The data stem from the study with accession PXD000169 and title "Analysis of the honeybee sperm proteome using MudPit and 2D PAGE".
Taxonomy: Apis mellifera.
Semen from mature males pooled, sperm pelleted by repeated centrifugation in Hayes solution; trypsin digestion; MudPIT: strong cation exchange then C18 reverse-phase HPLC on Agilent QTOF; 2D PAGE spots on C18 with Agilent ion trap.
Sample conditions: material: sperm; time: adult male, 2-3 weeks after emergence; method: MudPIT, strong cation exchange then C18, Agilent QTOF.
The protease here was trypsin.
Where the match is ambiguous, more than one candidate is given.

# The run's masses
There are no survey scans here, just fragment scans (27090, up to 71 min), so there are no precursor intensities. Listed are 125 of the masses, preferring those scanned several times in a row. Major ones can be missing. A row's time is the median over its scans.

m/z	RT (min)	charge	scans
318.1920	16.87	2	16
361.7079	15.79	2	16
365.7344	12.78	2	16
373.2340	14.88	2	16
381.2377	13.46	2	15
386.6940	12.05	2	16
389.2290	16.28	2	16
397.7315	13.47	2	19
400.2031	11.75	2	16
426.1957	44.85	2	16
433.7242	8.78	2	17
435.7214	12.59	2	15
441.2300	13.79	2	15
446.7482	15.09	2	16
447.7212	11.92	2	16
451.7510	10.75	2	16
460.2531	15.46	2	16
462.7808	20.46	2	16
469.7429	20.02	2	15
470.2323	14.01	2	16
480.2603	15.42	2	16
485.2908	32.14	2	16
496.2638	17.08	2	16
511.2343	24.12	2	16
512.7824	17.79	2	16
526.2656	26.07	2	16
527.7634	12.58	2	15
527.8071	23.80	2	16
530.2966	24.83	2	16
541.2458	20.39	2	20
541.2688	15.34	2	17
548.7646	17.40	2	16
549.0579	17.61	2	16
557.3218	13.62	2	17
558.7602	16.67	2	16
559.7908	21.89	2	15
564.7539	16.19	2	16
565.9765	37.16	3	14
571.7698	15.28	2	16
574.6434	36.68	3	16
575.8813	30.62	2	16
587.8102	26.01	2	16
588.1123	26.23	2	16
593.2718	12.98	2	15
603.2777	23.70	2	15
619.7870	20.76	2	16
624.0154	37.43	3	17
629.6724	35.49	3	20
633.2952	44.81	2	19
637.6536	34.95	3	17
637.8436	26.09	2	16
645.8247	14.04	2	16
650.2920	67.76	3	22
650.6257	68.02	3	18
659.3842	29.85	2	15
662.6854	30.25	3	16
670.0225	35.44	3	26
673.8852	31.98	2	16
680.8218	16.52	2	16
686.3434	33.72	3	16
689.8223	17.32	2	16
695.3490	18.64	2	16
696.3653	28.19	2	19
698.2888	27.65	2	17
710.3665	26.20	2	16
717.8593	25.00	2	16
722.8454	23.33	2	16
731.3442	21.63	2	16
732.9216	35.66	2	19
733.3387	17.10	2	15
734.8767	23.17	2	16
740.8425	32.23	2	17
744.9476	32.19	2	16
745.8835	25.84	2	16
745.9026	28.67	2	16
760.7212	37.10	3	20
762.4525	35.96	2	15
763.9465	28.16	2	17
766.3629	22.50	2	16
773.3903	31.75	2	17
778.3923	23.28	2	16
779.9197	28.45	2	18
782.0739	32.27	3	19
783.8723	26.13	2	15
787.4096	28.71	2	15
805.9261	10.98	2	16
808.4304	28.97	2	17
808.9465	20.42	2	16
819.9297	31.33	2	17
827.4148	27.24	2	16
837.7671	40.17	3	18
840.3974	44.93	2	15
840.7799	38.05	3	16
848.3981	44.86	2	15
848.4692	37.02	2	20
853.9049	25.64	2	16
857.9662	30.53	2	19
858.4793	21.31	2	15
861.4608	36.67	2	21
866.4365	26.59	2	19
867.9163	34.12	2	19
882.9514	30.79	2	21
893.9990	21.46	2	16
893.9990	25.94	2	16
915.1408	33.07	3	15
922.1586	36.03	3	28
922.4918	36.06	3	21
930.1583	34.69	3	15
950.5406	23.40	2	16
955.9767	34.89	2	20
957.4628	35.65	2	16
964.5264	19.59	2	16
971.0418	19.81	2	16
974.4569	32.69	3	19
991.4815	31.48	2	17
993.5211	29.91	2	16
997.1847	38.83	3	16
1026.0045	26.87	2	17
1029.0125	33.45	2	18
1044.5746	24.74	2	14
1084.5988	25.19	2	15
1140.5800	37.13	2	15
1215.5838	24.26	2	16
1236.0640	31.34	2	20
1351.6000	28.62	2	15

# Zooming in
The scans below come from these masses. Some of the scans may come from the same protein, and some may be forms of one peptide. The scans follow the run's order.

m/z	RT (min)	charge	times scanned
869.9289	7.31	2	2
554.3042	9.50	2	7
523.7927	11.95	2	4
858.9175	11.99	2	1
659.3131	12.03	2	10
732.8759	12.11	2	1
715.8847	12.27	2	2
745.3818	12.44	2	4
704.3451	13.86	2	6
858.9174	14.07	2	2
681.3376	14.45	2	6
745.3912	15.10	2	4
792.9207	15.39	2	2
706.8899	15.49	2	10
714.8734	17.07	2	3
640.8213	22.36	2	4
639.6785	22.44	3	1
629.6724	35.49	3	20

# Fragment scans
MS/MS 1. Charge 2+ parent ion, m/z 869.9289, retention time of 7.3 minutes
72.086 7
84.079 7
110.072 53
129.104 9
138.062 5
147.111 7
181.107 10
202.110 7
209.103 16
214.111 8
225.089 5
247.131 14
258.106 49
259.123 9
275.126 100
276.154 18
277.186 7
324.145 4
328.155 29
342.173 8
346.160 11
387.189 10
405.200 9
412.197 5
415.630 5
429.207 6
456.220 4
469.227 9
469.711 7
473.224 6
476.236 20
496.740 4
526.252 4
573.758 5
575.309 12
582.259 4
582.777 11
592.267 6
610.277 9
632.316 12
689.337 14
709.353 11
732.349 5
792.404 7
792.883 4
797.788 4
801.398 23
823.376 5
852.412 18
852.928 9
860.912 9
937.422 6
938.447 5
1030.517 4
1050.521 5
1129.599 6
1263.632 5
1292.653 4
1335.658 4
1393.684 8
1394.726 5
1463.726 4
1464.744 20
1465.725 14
Fragment ions: 147.111 -> y1; 276.154 -> y2; 405.200 -> y3; 476.236 -> y4; 575.309 -> y5; 689.337 -> y6; 1030.517 -> y9; 1129.599 -> y10; 1292.653 -> y11; 1393.684 -> y12; 1464.744 -> y13; 801.398 -> y14²⁺; 275.126 -> b2; 346.160 -> b3; 610.277 -> b5; 709.353 -> b6; 823.376 -> b7; 412.197 -> b7²⁺; 937.422 -> b8; 469.227 -> b8²⁺; 1050.521 -> b9; 582.777 -> b10²⁺; 1263.632 -> b11; 632.316 -> b11²⁺; 1463.726 -> b13; 732.349 -> b13²⁺; 129.104 -> y1-H2O; 259.123 -> y2-NH3; 387.189 -> y3-H2O; 792.404 -> y14-H2O²⁺; 792.883 -> y14-NH3²⁺; 328.155 -> b3-H2O; 429.207 -> b4-H2O; 592.267 -> b5-H2O; 573.758 -> b10-H2O²⁺; 247.131 -> a2; 860.912 -> precursor-H2O²⁺; 181.107 -> int HA-CO; 209.103 -> int HA; 342.173 -> int NNL; 456.220 -> int NNLN; 84.079 -> imm K-NH3; 110.072 -> imm H; 1465.725 -> y13 iso1
Putative peptide: HHATYVNNLNVAEEK
Certainty: confident, 99%

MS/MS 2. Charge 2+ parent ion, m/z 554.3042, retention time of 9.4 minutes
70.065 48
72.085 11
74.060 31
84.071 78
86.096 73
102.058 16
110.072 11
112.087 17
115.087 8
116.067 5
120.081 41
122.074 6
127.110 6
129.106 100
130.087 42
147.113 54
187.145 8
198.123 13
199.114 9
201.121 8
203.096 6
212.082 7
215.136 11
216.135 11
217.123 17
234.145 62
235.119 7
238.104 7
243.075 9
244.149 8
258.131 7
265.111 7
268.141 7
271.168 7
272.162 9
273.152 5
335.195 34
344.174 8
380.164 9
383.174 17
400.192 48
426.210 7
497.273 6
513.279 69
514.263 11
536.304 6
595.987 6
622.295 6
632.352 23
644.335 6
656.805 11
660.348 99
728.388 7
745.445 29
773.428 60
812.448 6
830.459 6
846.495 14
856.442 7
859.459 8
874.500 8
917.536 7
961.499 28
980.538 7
Fragment ions: none made
Putative peptide: no peptide assigned

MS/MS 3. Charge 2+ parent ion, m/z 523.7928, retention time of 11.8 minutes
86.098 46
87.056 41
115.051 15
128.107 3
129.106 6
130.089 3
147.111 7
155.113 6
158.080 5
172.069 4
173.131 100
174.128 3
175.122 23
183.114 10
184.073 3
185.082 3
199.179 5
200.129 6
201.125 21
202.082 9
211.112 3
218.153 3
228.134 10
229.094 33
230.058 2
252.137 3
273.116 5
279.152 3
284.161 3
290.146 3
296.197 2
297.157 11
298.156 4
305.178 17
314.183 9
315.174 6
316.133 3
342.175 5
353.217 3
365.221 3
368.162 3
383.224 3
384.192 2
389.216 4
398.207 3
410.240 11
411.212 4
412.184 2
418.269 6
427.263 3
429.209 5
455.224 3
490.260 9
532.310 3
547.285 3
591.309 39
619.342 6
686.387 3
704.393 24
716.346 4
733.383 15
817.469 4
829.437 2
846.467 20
Fragment ions: 147.111 -> y1; 218.153 -> y2; 305.178 -> y3; 418.269 -> y4; 532.310 -> y5; 619.342 -> y6; 733.383 -> y7; 846.467 -> y8; 201.125 -> b2; 829.437 -> b8; 130.089 -> y1-NH3; 716.346 -> y7-NH3; 183.114 -> b2-H2O; 296.197 -> b3-H2O; 410.240 -> b4-H2O; 411.212 -> b4-NH3; 173.131 -> a2; 184.073 -> int NS-H2O; 202.082 -> int NS; 228.134 -> int LN; 429.209 -> int LNSN; 86.098 -> imm L/I; 87.056 -> imm N
Putative peptide: SLLNSNISAK
Certainty: confident, 99%

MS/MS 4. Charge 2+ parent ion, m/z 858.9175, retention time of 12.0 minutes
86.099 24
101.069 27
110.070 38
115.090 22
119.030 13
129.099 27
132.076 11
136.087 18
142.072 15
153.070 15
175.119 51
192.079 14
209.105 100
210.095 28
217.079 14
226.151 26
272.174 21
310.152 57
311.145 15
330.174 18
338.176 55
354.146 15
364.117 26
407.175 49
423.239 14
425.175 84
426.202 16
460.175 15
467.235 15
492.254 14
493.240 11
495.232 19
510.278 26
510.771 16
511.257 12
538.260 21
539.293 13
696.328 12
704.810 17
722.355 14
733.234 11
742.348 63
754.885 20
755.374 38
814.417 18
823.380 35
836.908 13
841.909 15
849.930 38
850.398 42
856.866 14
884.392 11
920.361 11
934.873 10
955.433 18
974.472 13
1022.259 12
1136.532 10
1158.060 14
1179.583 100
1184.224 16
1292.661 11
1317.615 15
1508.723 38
Fragment ions: 175.119 -> y1; 338.176 -> y2; 467.235 -> y3; 742.348 -> y5; 1179.583 -> y9; 1292.661 -> y10; 1508.723 -> y12; 754.885 -> y12²⁺; 823.380 -> y13²⁺; 209.105 -> b2; 310.152 -> b3; 425.175 -> b4; 538.260 -> b5; 814.417 -> y13-H2O²⁺; 407.175 -> b4-H2O; 849.930 -> precursor-H2O²⁺; 850.398 -> precursor-NH3²⁺; 217.079 -> int TD; 226.151 -> int PK; 354.146 -> int HTD; 86.099 -> imm L/I; 101.069 -> imm Q; 110.070 -> imm H
Putative peptide: AHTDLPKPDFQEYR
Certainty: confident, 99%

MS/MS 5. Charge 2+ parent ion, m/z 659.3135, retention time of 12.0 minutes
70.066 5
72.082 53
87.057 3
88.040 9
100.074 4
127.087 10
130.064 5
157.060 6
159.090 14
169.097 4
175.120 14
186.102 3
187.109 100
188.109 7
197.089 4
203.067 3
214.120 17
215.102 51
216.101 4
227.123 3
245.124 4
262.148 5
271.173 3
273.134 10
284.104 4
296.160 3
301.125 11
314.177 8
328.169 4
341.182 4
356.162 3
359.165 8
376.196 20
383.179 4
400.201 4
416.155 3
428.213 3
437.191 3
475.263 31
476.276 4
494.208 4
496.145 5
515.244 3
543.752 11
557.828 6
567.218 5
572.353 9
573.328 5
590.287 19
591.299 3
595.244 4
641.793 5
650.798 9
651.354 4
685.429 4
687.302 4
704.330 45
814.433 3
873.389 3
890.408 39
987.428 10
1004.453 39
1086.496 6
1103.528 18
Fragment ions: 175.120 -> y1; 262.148 -> y2; 376.196 -> y3; 475.263 -> y4; 590.287 -> y5; 704.330 -> y6; 890.408 -> y7; 1004.453 -> y8; 1103.528 -> y9; 215.102 -> b2; 314.177 -> b3; 428.213 -> b4; 245.124 -> y2-NH3; 359.165 -> y3-NH3; 687.302 -> y6-NH3; 873.389 -> y7-NH3; 437.191 -> y7-NH3²⁺; 987.428 -> y8-NH3; 494.208 -> y8-NH3²⁺; 1086.496 -> y9-NH3; 543.752 -> y9-NH3²⁺; 197.089 -> b2-H2O; 296.160 -> b3-H2O; 88.040 -> a1; 187.109 -> a2; 650.798 -> precursor-NH3²⁺; 214.120 -> int VN; 273.134 -> int NW-CO; 301.125 -> int NW; 400.201 -> int VNW; 416.155 -> int WND; 72.082 -> imm V; 87.057 -> imm N; 159.090 -> imm W; 188.109 -> a2 iso1; 591.299 -> y5 iso1
Putative peptide: DVVNWNDVNSR
Certainty: confident, 99%

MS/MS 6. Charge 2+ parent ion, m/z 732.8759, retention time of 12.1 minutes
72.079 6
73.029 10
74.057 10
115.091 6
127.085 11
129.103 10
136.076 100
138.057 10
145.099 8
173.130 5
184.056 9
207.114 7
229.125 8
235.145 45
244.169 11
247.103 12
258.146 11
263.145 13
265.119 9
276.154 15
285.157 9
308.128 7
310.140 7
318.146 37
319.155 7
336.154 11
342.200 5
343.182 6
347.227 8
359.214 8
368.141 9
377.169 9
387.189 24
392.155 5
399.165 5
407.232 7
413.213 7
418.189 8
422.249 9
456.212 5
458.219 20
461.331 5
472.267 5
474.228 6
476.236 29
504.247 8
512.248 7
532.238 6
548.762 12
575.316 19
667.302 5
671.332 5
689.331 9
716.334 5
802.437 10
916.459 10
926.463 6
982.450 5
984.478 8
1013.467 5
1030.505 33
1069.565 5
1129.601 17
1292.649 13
Relative to scan 1, this peptide measures about 274.11 Da lighter. Recurring here: that scan's y2, y4, y5, y6, y9, y10 and y11.
Fragment ions: 276.154 -> y2; 476.236 -> y4; 575.316 -> y5; 689.331 -> y6; 802.437 -> y7; 916.459 -> y8; 1030.505 -> y9; 1129.601 -> y10; 1292.649 -> y11; 336.154 -> b3; 129.103 -> y1-H2O; 258.146 -> y2-H2O; 387.189 -> y3-H2O; 458.219 -> y4-H2O; 671.332 -> y6-H2O; 1013.467 -> y9-NH3; 318.146 -> b3-H2O; 532.238 -> b5-NH3; 145.099 -> a2; 247.103 -> int TY-H2O; 265.119 -> int TY; 285.157 -> int NVA; 456.212 -> int NNLN; 72.079 -> imm V; 74.057 -> imm T; 136.076 -> imm Y; 319.155 -> b3-H2O iso1
Putative peptide: ATYVNNLNVAEEK
Certainty: probable, 90%

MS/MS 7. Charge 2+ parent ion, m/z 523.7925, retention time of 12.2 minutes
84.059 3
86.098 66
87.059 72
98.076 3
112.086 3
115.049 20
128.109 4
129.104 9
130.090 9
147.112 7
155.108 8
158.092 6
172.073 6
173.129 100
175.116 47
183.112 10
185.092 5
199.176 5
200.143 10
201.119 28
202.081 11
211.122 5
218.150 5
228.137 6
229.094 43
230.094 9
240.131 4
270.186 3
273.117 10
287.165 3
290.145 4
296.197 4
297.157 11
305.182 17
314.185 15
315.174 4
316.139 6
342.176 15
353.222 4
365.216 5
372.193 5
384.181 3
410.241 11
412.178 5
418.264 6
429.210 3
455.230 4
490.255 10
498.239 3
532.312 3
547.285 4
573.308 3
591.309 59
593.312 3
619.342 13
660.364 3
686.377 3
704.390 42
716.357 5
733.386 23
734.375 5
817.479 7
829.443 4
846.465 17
The same precursor as scan 3 and at about the same time. The peaks in common include that scan's y1, y2, y3, y4, y5, y6, y7 and y8.
Fragment ions: 147.112 -> y1; 218.150 -> y2; 305.182 -> y3; 418.264 -> y4; 532.312 -> y5; 619.342 -> y6; 733.386 -> y7; 846.465 -> y8; 201.119 -> b2; 829.443 -> b8; 129.104 -> y1-H2O; 130.090 -> y1-NH3; 200.143 -> y2-H2O; 287.165 -> y3-H2O; 716.357 -> y7-NH3; 183.112 -> b2-H2O; 296.197 -> b3-H2O; 410.241 -> b4-H2O; 173.129 -> a2; 429.210 -> int LNSN; 86.098 -> imm L/I
Putative peptide: SLLNSNISAK
Certainty: confident, 99%

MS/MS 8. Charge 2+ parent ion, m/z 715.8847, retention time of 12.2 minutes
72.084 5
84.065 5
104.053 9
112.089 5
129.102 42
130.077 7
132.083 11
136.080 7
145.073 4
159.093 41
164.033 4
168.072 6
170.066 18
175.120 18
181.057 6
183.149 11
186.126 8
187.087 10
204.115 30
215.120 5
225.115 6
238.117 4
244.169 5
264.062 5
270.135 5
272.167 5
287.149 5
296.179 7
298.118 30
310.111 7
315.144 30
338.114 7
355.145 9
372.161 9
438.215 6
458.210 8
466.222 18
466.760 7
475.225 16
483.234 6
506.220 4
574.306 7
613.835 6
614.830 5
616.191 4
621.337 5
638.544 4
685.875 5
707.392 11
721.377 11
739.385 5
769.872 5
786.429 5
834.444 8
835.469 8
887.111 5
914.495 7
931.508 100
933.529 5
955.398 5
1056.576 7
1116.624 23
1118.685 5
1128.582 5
Fragment ions: 175.120 -> y1; 475.225 -> y3; 574.306 -> y4; 721.377 -> y5; 834.444 -> y6; 931.508 -> y7; 1116.624 -> y9; 315.144 -> b2; 372.161 -> b3; 458.210 -> y3-NH3; 914.495 -> y7-NH3; 298.118 -> b2-NH3; 355.145 -> b3-NH3; 483.234 -> b4-NH3; 287.149 -> a2; 707.392 -> precursor-NH3²⁺; 186.126 -> int GK; 112.089 -> imm R-NH3; 159.093 -> imm W
Putative peptide: WQGKPIFVYHR
Certainty: confident, 99%

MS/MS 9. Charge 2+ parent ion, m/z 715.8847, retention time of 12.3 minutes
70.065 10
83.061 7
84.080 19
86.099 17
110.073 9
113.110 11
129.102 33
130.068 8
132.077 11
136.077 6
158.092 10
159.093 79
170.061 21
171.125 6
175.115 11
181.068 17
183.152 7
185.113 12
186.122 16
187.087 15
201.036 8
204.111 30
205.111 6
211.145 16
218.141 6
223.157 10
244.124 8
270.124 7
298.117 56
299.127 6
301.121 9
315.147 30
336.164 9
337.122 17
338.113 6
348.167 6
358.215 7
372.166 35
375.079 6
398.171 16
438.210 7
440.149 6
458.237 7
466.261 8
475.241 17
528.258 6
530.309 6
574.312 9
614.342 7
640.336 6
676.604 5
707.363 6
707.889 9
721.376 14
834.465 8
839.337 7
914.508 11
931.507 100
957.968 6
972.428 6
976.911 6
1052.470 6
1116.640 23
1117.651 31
Same precursor as scan 8 and at about the same time. Shared peaks include that scan's b2, b3, y1, y4, y5, y7 and y9.
Fragment ions: 175.115 -> y1; 475.241 -> y3; 574.312 -> y4; 721.376 -> y5; 834.465 -> y6; 931.507 -> y7; 466.261 -> y7²⁺; 530.309 -> y8²⁺; 1116.640 -> y9; 315.147 -> b2; 372.166 -> b3; 158.092 -> y1-NH3; 914.508 -> y7-NH3; 614.342 -> y10-NH3²⁺; 298.117 -> b2-NH3; 707.363 -> precursor-NH3²⁺; 183.152 -> int PI-CO; 186.122 -> int GK; 211.145 -> int PI; 358.215 -> int PIF; 70.065 -> imm P; 84.080 -> imm K-NH3; 110.073 -> imm H; 136.077 -> imm Y; 159.093 -> imm W; 1117.651 -> y9 iso1
Putative peptide: WQGKPIFVYHR
Certainty: confident, 99%

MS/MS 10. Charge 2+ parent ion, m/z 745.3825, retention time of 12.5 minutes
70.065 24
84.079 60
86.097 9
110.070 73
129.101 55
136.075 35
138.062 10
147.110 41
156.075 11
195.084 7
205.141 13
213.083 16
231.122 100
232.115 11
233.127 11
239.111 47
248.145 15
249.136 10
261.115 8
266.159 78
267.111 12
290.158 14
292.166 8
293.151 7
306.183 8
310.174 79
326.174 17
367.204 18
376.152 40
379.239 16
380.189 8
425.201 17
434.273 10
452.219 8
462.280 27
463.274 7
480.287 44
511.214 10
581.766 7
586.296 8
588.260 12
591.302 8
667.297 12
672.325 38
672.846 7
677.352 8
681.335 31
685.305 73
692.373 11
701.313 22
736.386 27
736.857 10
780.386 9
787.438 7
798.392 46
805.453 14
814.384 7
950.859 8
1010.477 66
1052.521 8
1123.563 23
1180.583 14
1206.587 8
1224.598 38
Fragment ions: 147.110 -> y1; 310.174 -> y2; 425.201 -> y3; 588.260 -> y4; 685.305 -> y5; 798.392 -> y6; 1010.477 -> y8; 1123.563 -> y9; 1224.598 -> y10; 681.335 -> y11²⁺; 266.159 -> b2; 367.204 -> b3; 480.287 -> b4; 692.373 -> b6; 805.453 -> b7; 1180.583 -> b10; 672.325 -> b11²⁺; 129.101 -> y1-H2O; 292.166 -> y2-H2O; 293.151 -> y2-NH3; 667.297 -> y5-H2O; 780.386 -> y6-H2O; 1206.587 -> y10-H2O; 248.145 -> b2-H2O; 249.136 -> b2-NH3; 462.280 -> b4-H2O; 463.274 -> b4-NH3; 787.438 -> b7-H2O; 736.386 -> precursor-H2O²⁺; 736.857 -> precursor-NH3²⁺; 213.083 -> int PD; 239.111 -> int HT; 376.152 -> int PYD; 701.313 -> int PDLPYD; 70.065 -> imm P; 84.079 -> imm K-NH3; 86.097 -> imm L/I; 110.070 -> imm H; 136.075 -> imm Y
Putative peptide: KHTLPDLPYDYK
Certainty: confident, 99%

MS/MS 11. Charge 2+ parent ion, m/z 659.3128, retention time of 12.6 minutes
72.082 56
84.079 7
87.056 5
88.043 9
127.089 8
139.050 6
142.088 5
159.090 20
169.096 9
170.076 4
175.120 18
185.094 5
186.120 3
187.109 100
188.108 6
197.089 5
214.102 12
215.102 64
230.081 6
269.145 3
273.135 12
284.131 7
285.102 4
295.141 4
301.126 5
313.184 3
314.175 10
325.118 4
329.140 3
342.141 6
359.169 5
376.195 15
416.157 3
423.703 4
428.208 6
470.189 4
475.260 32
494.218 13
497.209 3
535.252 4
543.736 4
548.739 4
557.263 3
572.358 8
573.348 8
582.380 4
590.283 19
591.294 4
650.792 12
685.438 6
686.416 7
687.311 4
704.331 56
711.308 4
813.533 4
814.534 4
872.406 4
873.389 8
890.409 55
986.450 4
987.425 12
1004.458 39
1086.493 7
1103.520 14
The same precursor as scan 5. Shared peaks include that scan's y1, y3, y4, y5, y6, y7, y8 and y9.
Fragment ions: 175.120 -> y1; 376.195 -> y3; 475.260 -> y4; 590.283 -> y5; 704.331 -> y6; 890.409 -> y7; 1004.458 -> y8; 1103.520 -> y9; 215.102 -> b2; 314.175 -> b3; 428.208 -> b4; 359.169 -> y3-NH3; 687.311 -> y6-NH3; 872.406 -> y7-H2O; 873.389 -> y7-NH3; 986.450 -> y8-H2O; 987.425 -> y8-NH3; 494.218 -> y8-NH3²⁺; 1086.493 -> y9-NH3; 543.736 -> y9-NH3²⁺; 197.089 -> b2-H2O; 711.308 -> b6-NH3; 187.109 -> a2; 650.792 -> precursor-NH3²⁺; 230.081 -> int ND; 273.135 -> int NW-CO; 301.126 -> int NW; 313.184 -> int VVN; 329.140 -> int NDV; 416.157 -> int WND; 72.082 -> imm V; 87.056 -> imm N; 159.090 -> imm W; 591.294 -> y5 iso1
Putative peptide: DVVNWNDVNSR
Certainty: confident, 99%

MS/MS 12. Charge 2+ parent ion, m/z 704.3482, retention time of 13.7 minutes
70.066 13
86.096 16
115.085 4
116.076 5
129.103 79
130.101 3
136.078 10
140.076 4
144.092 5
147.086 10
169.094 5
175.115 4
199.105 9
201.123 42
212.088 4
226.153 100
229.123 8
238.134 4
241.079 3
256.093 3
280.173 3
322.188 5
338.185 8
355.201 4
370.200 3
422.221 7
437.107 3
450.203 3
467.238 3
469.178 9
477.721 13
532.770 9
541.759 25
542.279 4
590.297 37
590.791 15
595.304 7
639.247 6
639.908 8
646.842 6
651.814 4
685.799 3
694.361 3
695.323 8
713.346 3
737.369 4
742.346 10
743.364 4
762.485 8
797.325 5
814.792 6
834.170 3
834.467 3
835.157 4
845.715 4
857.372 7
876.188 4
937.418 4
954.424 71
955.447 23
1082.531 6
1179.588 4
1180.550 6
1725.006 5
Relative to scan 4, the neutral mass is about 309.14 Da lighter. The peaks in common include that scan's y1, y3, y5 and y9. Shifted by that mass: scan 4's b5 to 229.123 (b2 here).
Fragment ions: 175.115 -> y1; 338.185 -> y2; 467.238 -> y3; 595.304 -> y4; 742.346 -> y5; 857.372 -> y6; 954.424 -> y7; 477.721 -> y7²⁺; 1082.531 -> y8; 541.759 -> y8²⁺; 1179.588 -> y9; 590.297 -> y9²⁺; 646.842 -> y10²⁺; 229.123 -> b2; 450.203 -> y3-NH3; 937.418 -> y7-NH3; 532.770 -> y8-H2O²⁺; 201.123 -> a2; 695.323 -> precursor-H2O²⁺; 226.153 -> int PK; 70.066 -> imm P; 86.096 -> imm L/I; 136.078 -> imm Y; 590.791 -> y9²⁺ iso1
Putative peptide: DLPKPDFQEYR
Certainty: confident, 99%

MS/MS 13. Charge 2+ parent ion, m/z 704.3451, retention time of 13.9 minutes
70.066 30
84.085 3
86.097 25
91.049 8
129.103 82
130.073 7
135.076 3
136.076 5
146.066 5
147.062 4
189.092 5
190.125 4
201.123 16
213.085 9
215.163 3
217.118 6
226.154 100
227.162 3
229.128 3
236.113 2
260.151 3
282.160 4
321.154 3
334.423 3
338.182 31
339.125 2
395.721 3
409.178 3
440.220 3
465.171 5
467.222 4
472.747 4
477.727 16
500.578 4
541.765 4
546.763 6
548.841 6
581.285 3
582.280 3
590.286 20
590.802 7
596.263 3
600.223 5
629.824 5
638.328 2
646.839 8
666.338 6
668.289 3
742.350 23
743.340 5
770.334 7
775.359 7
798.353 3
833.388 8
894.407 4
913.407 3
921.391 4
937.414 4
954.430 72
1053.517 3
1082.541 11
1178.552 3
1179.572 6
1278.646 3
Same precursor as scan 12 and at about the same time. Shared peaks include that scan's y5, y7, y7²⁺, y8, y8²⁺, y9, y9²⁺ and y10²⁺.
Fragment ions: 338.182 -> y2; 467.222 -> y3; 742.350 -> y5; 954.430 -> y7; 477.727 -> y7²⁺; 1082.541 -> y8; 541.765 -> y8²⁺; 1179.572 -> y9; 590.286 -> y9²⁺; 646.839 -> y10²⁺; 666.338 -> b6; 321.154 -> y2-NH3; 937.414 -> y7-NH3; 581.285 -> y9-H2O²⁺; 638.328 -> y10-NH3²⁺; 201.123 -> a2; 213.085 -> int PD; 226.154 -> int PK; 70.066 -> imm P; 86.097 -> imm L/I; 136.076 -> imm Y
Putative peptide: DLPKPDFQEYR
Certainty: confident, 99%

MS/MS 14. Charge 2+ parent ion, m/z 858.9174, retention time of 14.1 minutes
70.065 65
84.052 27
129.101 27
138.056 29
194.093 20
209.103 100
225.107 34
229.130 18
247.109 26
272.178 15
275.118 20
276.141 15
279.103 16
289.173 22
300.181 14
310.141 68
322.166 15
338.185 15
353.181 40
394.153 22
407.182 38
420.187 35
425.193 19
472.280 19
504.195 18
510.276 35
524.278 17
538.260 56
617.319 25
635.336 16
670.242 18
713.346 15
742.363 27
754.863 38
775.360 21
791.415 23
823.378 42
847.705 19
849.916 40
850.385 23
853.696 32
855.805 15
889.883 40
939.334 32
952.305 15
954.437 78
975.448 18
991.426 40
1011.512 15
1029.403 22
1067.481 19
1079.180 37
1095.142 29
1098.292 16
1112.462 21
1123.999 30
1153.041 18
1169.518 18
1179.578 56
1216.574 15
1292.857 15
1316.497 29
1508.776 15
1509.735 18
The same precursor as scan 4, but 2 min later. The peaks in common include that scan's b2, b5, y2, y5, y9 and y13²⁺.
Fragment ions: 338.185 -> y2; 742.363 -> y5; 954.437 -> y7; 1179.578 -> y9; 1508.776 -> y12; 754.863 -> y12²⁺; 823.378 -> y13²⁺; 209.103 -> b2; 310.141 -> b3; 425.193 -> b4; 538.260 -> b5; 635.336 -> b6; 407.182 -> b4-H2O; 617.319 -> b6-H2O; 510.276 -> a5; 849.916 -> precursor-H2O²⁺; 850.385 -> precursor-NH3²⁺; 70.065 -> imm P
Putative peptide: AHTDLPKPDFQEYR
Certainty: confident, 99%

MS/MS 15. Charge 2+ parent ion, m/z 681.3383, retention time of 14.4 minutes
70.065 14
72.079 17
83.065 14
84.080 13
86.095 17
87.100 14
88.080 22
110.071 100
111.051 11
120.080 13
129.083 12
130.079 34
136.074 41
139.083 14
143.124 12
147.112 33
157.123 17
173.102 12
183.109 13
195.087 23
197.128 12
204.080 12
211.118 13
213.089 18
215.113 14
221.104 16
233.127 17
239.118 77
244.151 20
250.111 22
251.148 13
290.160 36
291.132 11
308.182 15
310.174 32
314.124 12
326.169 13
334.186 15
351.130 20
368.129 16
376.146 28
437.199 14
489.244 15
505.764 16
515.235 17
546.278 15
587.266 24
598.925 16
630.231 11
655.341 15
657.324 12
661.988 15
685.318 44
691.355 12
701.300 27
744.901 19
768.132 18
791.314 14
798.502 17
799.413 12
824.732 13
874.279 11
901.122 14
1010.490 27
Against scan 10, this peptide measures about 128.09 Da lighter. The peaks in common include that scan's y1, y2, y5 and y8. Shifted by that mass: scan 10's b3 to 239.118 (b2 here).
Fragment ions: 147.112 -> y1; 310.174 -> y2; 685.318 -> y5; 1010.490 -> y8; 505.764 -> y8²⁺; 239.118 -> b2; 221.104 -> b2-H2O; 334.186 -> b3-H2O; 546.278 -> b5-H2O; 211.118 -> a2; 326.169 -> int LPD; 376.146 -> int PYD; 489.244 -> int DLPY; 70.065 -> imm P; 84.080 -> imm K-NH3; 86.095 -> imm L/I; 110.071 -> imm H; 136.074 -> imm Y
Putative peptide: HTLPDLPYDYK
Certainty: confident, 99%

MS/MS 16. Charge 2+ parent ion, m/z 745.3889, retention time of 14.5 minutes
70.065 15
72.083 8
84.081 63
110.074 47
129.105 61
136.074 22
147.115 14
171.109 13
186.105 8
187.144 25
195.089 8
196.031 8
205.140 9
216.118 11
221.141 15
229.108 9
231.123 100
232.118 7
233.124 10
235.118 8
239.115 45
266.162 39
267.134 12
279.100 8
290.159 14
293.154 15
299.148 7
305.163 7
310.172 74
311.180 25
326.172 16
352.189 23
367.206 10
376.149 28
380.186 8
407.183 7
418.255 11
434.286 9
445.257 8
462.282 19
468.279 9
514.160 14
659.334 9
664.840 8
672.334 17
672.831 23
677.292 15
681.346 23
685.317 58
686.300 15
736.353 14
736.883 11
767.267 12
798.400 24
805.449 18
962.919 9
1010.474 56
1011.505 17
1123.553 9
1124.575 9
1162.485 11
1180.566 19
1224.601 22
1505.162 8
The same precursor as scan 10, but 2 min later. Shared peaks include scan 10's y1, y2, y5, y6, y8, y9, y10 and y11²⁺.
Fragment ions: 147.115 -> y1; 310.172 -> y2; 685.317 -> y5; 798.400 -> y6; 1010.474 -> y8; 1123.553 -> y9; 1224.601 -> y10; 681.346 -> y11²⁺; 266.162 -> b2; 367.206 -> b3; 805.449 -> b7; 1180.566 -> b10; 672.334 -> b11²⁺; 293.154 -> y2-NH3; 407.183 -> y3-H2O; 672.831 -> y11-NH3²⁺; 462.282 -> b4-H2O; 736.883 -> precursor-NH3²⁺; 239.115 -> int HT; 279.100 -> int YD; 326.172 -> int LPD; 376.149 -> int PYD; 70.065 -> imm P; 84.081 -> imm K-NH3; 110.074 -> imm H; 136.074 -> imm Y; 311.180 -> y2 iso1; 1124.575 -> y9 iso1
Putative peptide: KHTLPDLPYDYK
Certainty: confident, 99%

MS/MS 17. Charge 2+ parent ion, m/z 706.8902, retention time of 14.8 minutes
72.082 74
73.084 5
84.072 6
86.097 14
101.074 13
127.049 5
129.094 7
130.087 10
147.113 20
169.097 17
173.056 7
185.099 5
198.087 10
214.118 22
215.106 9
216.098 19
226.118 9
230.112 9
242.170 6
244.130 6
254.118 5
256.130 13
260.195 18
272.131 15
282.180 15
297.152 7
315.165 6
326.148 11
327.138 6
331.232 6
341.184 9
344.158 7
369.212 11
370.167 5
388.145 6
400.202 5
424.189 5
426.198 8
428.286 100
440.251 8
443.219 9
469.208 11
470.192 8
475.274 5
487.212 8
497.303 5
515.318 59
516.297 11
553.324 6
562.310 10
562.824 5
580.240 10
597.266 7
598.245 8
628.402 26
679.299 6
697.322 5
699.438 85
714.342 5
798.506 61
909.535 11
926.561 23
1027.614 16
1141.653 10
Fragment ions: 147.113 -> y1; 260.195 -> y2; 331.232 -> y3; 428.286 -> y4; 515.318 -> y5; 628.402 -> y6; 699.438 -> y7; 798.506 -> y8; 926.561 -> y9; 1027.614 -> y10; 1141.653 -> y11; 173.056 -> b2; 487.212 -> b5; 714.342 -> b7; 130.087 -> y1-NH3; 497.303 -> y5-H2O; 909.535 -> y9-NH3; 562.824 -> y11-NH3²⁺; 469.208 -> b5-H2O; 470.192 -> b5-NH3; 597.266 -> b6-H2O; 598.245 -> b6-NH3; 697.322 -> b7-NH3; 244.130 -> a3; 169.097 -> int PA; 198.087 -> int NT-H2O; 214.118 -> int VN; 215.106 -> int DV; 216.098 -> int NT; 230.112 -> int TQ; 256.130 -> int SPA; 282.180 -> int PAI; 297.152 -> int VNT-H2O; 315.165 -> int VNT; 326.148 -> int NTQ-H2O; 344.158 -> int NTQ; 369.212 -> int ALSP; 443.219 -> int VNTQ; 72.082 -> imm V; 86.097 -> imm L/I; 73.084 -> imm V iso1
Putative peptide: GDVNTQVALSPAIK
Certainty: confident, 99%

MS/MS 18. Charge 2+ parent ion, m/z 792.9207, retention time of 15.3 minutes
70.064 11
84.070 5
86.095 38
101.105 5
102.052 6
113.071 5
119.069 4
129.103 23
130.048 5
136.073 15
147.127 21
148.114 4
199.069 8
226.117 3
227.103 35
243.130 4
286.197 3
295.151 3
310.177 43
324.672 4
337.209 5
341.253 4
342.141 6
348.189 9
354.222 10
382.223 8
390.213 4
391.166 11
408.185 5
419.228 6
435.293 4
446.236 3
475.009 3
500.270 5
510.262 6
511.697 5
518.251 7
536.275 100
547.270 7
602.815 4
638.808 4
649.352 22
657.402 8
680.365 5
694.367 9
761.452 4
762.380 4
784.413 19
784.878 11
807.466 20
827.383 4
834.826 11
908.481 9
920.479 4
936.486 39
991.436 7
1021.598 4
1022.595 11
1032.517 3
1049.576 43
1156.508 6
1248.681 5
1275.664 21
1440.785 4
Fragment ions: 310.177 -> y2; 536.275 -> y4; 649.352 -> y5; 446.236 -> y7²⁺; 382.223 -> b4; 694.367 -> b7; 807.466 -> b8; 936.486 -> b9; 1049.576 -> b10; 1275.664 -> b12; 129.103 -> y1-H2O; 518.251 -> y4-H2O; 1032.517 -> b10-NH3; 354.222 -> a4; 784.413 -> precursor-NH3²⁺; 226.117 -> int GPA; 227.103 -> int PE; 70.064 -> imm P; 86.095 -> imm L/I; 101.105 -> imm K; 136.073 -> imm Y
Putative peptide: RGPAPTNLEIPEYK
Certainty: probable, 90%

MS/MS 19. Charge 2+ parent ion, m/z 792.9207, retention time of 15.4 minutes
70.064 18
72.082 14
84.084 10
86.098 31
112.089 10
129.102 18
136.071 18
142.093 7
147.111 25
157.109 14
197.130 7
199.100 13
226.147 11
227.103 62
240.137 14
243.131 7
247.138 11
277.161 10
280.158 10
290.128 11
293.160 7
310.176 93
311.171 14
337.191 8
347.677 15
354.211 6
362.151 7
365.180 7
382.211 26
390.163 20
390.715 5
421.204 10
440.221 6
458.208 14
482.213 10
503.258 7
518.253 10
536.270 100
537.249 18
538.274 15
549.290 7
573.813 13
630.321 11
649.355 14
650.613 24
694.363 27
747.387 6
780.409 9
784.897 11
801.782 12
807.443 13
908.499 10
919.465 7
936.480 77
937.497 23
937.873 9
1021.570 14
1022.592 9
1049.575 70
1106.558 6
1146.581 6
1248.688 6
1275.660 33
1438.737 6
The same precursor as scan 18 and at about the same time. The peaks in common include that scan's b7, b9, b10, b12, y2, y4 and y5.
Fragment ions: 147.111 -> y1; 310.176 -> y2; 536.270 -> y4; 649.355 -> y5; 503.258 -> y8²⁺; 1106.558 -> y9; 311.171 -> b3; 382.211 -> b4; 694.363 -> b7; 347.677 -> b7²⁺; 807.443 -> b8; 936.480 -> b9; 1049.575 -> b10; 1146.581 -> b11; 573.813 -> b11²⁺; 1275.660 -> b12; 1438.737 -> b13; 129.102 -> y1-H2O; 421.204 -> y3-H2O; 518.253 -> y4-H2O; 293.160 -> b3-H2O; 365.180 -> b4-NH3; 919.465 -> b9-NH3; 908.499 -> a9; 1021.570 -> a10; 227.103 -> int PE; 243.131 -> int LE; 390.163 -> int PEY; 70.064 -> imm P; 86.098 -> imm L/I; 112.089 -> imm R-NH3; 937.497 -> b9 iso1
Putative peptide: RGPAPTNLEIPEYK
Certainty: confident, 99%

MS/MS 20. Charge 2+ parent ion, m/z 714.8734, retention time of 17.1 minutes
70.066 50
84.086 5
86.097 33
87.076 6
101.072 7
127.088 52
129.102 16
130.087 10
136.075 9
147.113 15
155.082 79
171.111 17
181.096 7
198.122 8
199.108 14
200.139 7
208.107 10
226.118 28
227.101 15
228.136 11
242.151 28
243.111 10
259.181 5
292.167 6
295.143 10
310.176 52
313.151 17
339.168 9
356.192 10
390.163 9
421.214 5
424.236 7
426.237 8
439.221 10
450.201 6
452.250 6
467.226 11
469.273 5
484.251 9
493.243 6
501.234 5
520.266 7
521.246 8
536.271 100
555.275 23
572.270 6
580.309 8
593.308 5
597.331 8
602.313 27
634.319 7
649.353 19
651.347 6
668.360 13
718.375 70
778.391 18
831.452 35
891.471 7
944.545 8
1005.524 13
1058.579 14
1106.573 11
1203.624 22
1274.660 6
Compared with scan 18, this peptide measures about 156.09 Da lighter. Recurring here: scan 18's y2, y4 and y5.
Fragment ions: 147.113 -> y1; 310.176 -> y2; 439.221 -> y3; 536.271 -> y4; 649.353 -> y5; 778.391 -> y6; 891.471 -> y7; 1005.524 -> y8; 1106.573 -> y9; 1203.624 -> y10; 602.313 -> y10²⁺; 1274.660 -> y11; 155.082 -> b2; 226.118 -> b3; 651.347 -> b7; 129.102 -> y1-H2O; 130.087 -> y1-NH3; 292.167 -> y2-H2O; 421.214 -> y3-H2O; 593.308 -> y10-H2O²⁺; 208.107 -> b3-H2O; 634.319 -> b7-NH3; 127.088 -> a2; 198.122 -> a3; 171.111 -> int PT-CO; 181.096 -> int PT-H2O; 199.108 -> int PT; 200.139 -> int NL-CO; 227.101 -> int PE; 228.136 -> int NL; 295.143 -> int PTN-H2O; 313.151 -> int PTN; 390.163 -> int PEY; 426.237 -> int PTNL; 555.275 -> int PTNLE; 668.360 -> int PTNLEI; 70.066 -> imm P; 86.097 -> imm L/I; 136.075 -> imm Y
Putative peptide: GPAPTNLEIPEYK
Certainty: confident, 99%
Probably co-isolated: GALQNIIPTSSGAAK/2 at m/z 714.39, with 242.151 -> b3; 484.251 -> b5; 520.266 -> y6; 597.331 -> b6; 718.375 -> y8; 831.452 -> y9; 944.545 -> y10; 1058.579 -> y11

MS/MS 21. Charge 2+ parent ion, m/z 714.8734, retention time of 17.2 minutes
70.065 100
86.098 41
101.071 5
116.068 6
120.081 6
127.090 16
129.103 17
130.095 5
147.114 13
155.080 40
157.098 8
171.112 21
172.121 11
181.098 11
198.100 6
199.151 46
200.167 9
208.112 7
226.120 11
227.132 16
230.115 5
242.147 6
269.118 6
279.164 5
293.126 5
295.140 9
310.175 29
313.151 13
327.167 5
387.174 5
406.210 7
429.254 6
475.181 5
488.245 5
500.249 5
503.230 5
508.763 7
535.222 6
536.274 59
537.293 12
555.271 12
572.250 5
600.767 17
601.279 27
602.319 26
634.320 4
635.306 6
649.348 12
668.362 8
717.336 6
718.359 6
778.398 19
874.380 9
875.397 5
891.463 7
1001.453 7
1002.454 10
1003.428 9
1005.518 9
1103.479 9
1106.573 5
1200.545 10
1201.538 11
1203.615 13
The same precursor as scan 20 and at about the same time. Shared peaks include scan 20's y4, y5, y6, y7, y8, y9, y10 and y10²⁺.
Fragment ions: 147.114 -> y1; 310.175 -> y2; 536.274 -> y4; 649.348 -> y5; 778.398 -> y6; 891.463 -> y7; 1005.518 -> y8; 1106.573 -> y9; 1203.615 -> y10; 602.319 -> y10²⁺; 155.080 -> b2; 226.120 -> b3; 129.103 -> y1-H2O; 208.112 -> b3-H2O; 406.210 -> b5-H2O; 634.320 -> b7-NH3; 127.090 -> a2; 295.140 -> int PTN-H2O; 313.151 -> int PTN; 555.271 -> int PTNLE; 668.362 -> int PTNLEI; 70.065 -> imm P; 86.098 -> imm L/I
Putative peptide: GPAPTNLEIPEYK
Certainty: confident, 99%

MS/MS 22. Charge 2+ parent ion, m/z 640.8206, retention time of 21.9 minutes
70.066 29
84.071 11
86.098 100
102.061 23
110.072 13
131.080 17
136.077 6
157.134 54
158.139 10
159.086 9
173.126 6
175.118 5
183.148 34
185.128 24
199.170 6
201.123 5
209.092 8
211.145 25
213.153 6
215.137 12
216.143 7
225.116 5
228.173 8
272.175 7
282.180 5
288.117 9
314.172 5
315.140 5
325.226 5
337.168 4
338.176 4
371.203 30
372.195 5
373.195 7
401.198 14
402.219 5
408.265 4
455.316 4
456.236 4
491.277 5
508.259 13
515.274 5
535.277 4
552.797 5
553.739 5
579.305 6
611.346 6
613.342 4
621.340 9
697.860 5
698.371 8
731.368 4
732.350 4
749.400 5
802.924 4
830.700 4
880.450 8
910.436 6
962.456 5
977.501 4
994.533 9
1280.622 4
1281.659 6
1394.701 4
Fragment ions: 371.203 -> y3; 508.259 -> y4; 621.340 -> y5; 749.400 -> y6; 880.450 -> y7; 288.117 -> b3; 401.198 -> b4; 910.436 -> b8; 131.080 -> a2; 1280.622 -> precursor; 314.172 -> int AEI; 86.098 -> imm L/I; 110.072 -> imm H
Putative peptide: SAEIMQLHHSK
Certainty: confident, 99%

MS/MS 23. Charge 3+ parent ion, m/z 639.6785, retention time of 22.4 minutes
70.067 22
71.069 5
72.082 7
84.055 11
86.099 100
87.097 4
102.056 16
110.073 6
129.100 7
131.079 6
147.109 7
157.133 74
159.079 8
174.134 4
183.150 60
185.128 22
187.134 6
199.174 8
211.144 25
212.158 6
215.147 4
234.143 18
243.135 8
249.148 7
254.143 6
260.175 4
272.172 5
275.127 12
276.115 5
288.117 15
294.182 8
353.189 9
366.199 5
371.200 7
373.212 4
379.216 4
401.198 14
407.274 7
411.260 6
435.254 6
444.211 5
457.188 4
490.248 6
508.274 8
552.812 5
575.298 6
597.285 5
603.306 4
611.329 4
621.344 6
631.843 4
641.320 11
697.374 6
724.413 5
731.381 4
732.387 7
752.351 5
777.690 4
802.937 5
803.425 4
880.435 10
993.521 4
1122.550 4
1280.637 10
Compared with scan 22, this peptide measures about 636.39 Da heavier. The peaks in common include that scan's y3, y5 and y7.
Fragment ions: 147.109 -> y1; 234.143 -> y2; 371.200 -> y3; 508.274 -> y4; 621.344 -> y5; 880.435 -> y7; 993.521 -> y8; 1122.550 -> y9; 597.285 -> y10²⁺; 1280.637 -> y11; 697.374 -> y12²⁺; 185.128 -> b2; 724.413 -> b7; 129.100 -> y1-H2O; 353.189 -> y3-H2O; 490.248 -> y4-H2O; 731.381 -> y6-H2O; 732.387 -> y6-NH3; 366.199 -> y6-H2O²⁺; 157.133 -> a2; 131.079 -> int SA-CO; 159.079 -> int SA; 183.150 -> int PI-CO; 211.144 -> int PI; 243.135 -> int LE; 275.127 -> int HH; 288.117 -> int SAE; 401.198 -> int ISAE; 411.260 -> int PIIS; 611.329 -> int PIISAE; 70.067 -> imm P; 86.099 -> imm L/I; 102.056 -> imm E; 110.073 -> imm H
Putative peptide: ALEPIISAEIMQLHHSK
Certainty: confident, 99%

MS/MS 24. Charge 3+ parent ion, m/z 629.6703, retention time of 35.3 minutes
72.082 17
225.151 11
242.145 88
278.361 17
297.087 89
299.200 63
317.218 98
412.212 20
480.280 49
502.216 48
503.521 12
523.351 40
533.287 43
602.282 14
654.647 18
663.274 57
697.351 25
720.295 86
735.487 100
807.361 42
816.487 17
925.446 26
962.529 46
Fragment ions: 317.218 -> y3; 480.280 -> y4; 962.529 -> y10; 925.446 -> b9; 72.082 -> imm V
Putative peptide: TANYAASFVAGVAALYGLK
Certainty: possible, 60%

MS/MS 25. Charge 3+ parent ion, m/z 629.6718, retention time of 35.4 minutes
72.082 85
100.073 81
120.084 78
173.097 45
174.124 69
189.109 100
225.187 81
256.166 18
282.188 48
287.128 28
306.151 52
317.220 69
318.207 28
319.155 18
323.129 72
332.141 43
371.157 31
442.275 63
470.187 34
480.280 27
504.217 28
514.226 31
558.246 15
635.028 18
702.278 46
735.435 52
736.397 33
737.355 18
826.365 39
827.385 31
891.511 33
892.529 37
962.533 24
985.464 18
Fragment ions: 317.220 -> y3; 480.280 -> y4; 735.435 -> y7; 891.511 -> y9; 962.533 -> y10; 173.097 -> b2; 287.128 -> b3; 826.365 -> b8; 504.217 -> b5-NH3; 256.166 -> int AAL; 72.082 -> imm V; 892.529 -> y9 iso1
Putative peptide: TANYAASFVAGVAALYGLK
Certainty: probable, 90%

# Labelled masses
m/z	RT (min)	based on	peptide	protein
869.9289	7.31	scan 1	HHATYVNNLNVAEEK	Superoxide dismutase (A0A7M6UW24)
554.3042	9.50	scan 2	unlabelled	-
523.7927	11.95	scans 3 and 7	SLLNSNISAK	Cytochrome b-c1 complex subunit Rieske, mitochondrial (A0A7M7IJU8)
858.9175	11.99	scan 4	AHTDLPKPDFQEYR	Cytochrome b-c1 complex subunit Rieske, mitochondrial (A0A7M7IJU8)
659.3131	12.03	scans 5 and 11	DVVNWNDVNSR	Superoxide dismutase (A0A7M6UW24)
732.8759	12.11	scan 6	ATYVNNLNVAEEK	Superoxide dismutase (A0A7M6UW24)
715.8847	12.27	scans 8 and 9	WQGKPIFVYHR	Cytochrome b-c1 complex subunit Rieske, mitochondrial (A0A7M7IJU8)
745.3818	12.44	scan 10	KHTLPDLPYDYK	Superoxide dismutase (A0A7M6UW24)
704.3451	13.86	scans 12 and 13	DLPKPDFQEYR	Cytochrome b-c1 complex subunit Rieske, mitochondrial (A0A7M7IJU8)
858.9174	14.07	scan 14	AHTDLPKPDFQEYR	Cytochrome b-c1 complex subunit Rieske, mitochondrial (A0A7M7IJU8)
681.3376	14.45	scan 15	HTLPDLPYDYK	Superoxide dismutase (A0A7M6UW24)
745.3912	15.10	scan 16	KHTLPDLPYDYK	Superoxide dismutase (A0A7M6UW24)
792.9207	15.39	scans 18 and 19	RGPAPTNLEIPEYK	Cytochrome b-c1 complex subunit Rieske, mitochondrial (A0A7M7IJU8)
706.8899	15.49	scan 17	GDVNTQVALSPAIK	Superoxide dismutase (A0A7M6UW24)
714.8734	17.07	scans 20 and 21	GPAPTNLEIPEYK	Cytochrome b-c1 complex subunit Rieske, mitochondrial (A0A7M7IJU8)
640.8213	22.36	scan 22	SAEIMQLHHSK	Superoxide dismutase (A0A7M6UW24)
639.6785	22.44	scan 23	ALEPIISAEIMQLHHSK	Superoxide dismutase (A0A7M6UW24)
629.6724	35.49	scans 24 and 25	TANYAASFVAGVAALYGLK	Cytochrome b-c1 complex subunit Rieske, mitochondrial (A0A7M7IJU8)

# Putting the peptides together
- Scans 1, 5, 6, 10, 11, 15, 16, 17, 22 and 23: 8 peptides of Superoxide dismutase (410082, A0A7M6UW24). These scans cover residues 21-64, 72-85 and 201-211 of its 218 residues.
- Scans 3, 4, 7, 8, 9, 12, 13, 14, 18, 19, 20, 21 and 25: 7 peptides of Cytochrome b-c1 complex subunit Rieske, mitochondrial (725527, A0A7M7IJU8). These scans cover residues 32-45, 48-57, 65-83, 122-132 and 205-218 of its 228 residues. Scan 24 may belong here too.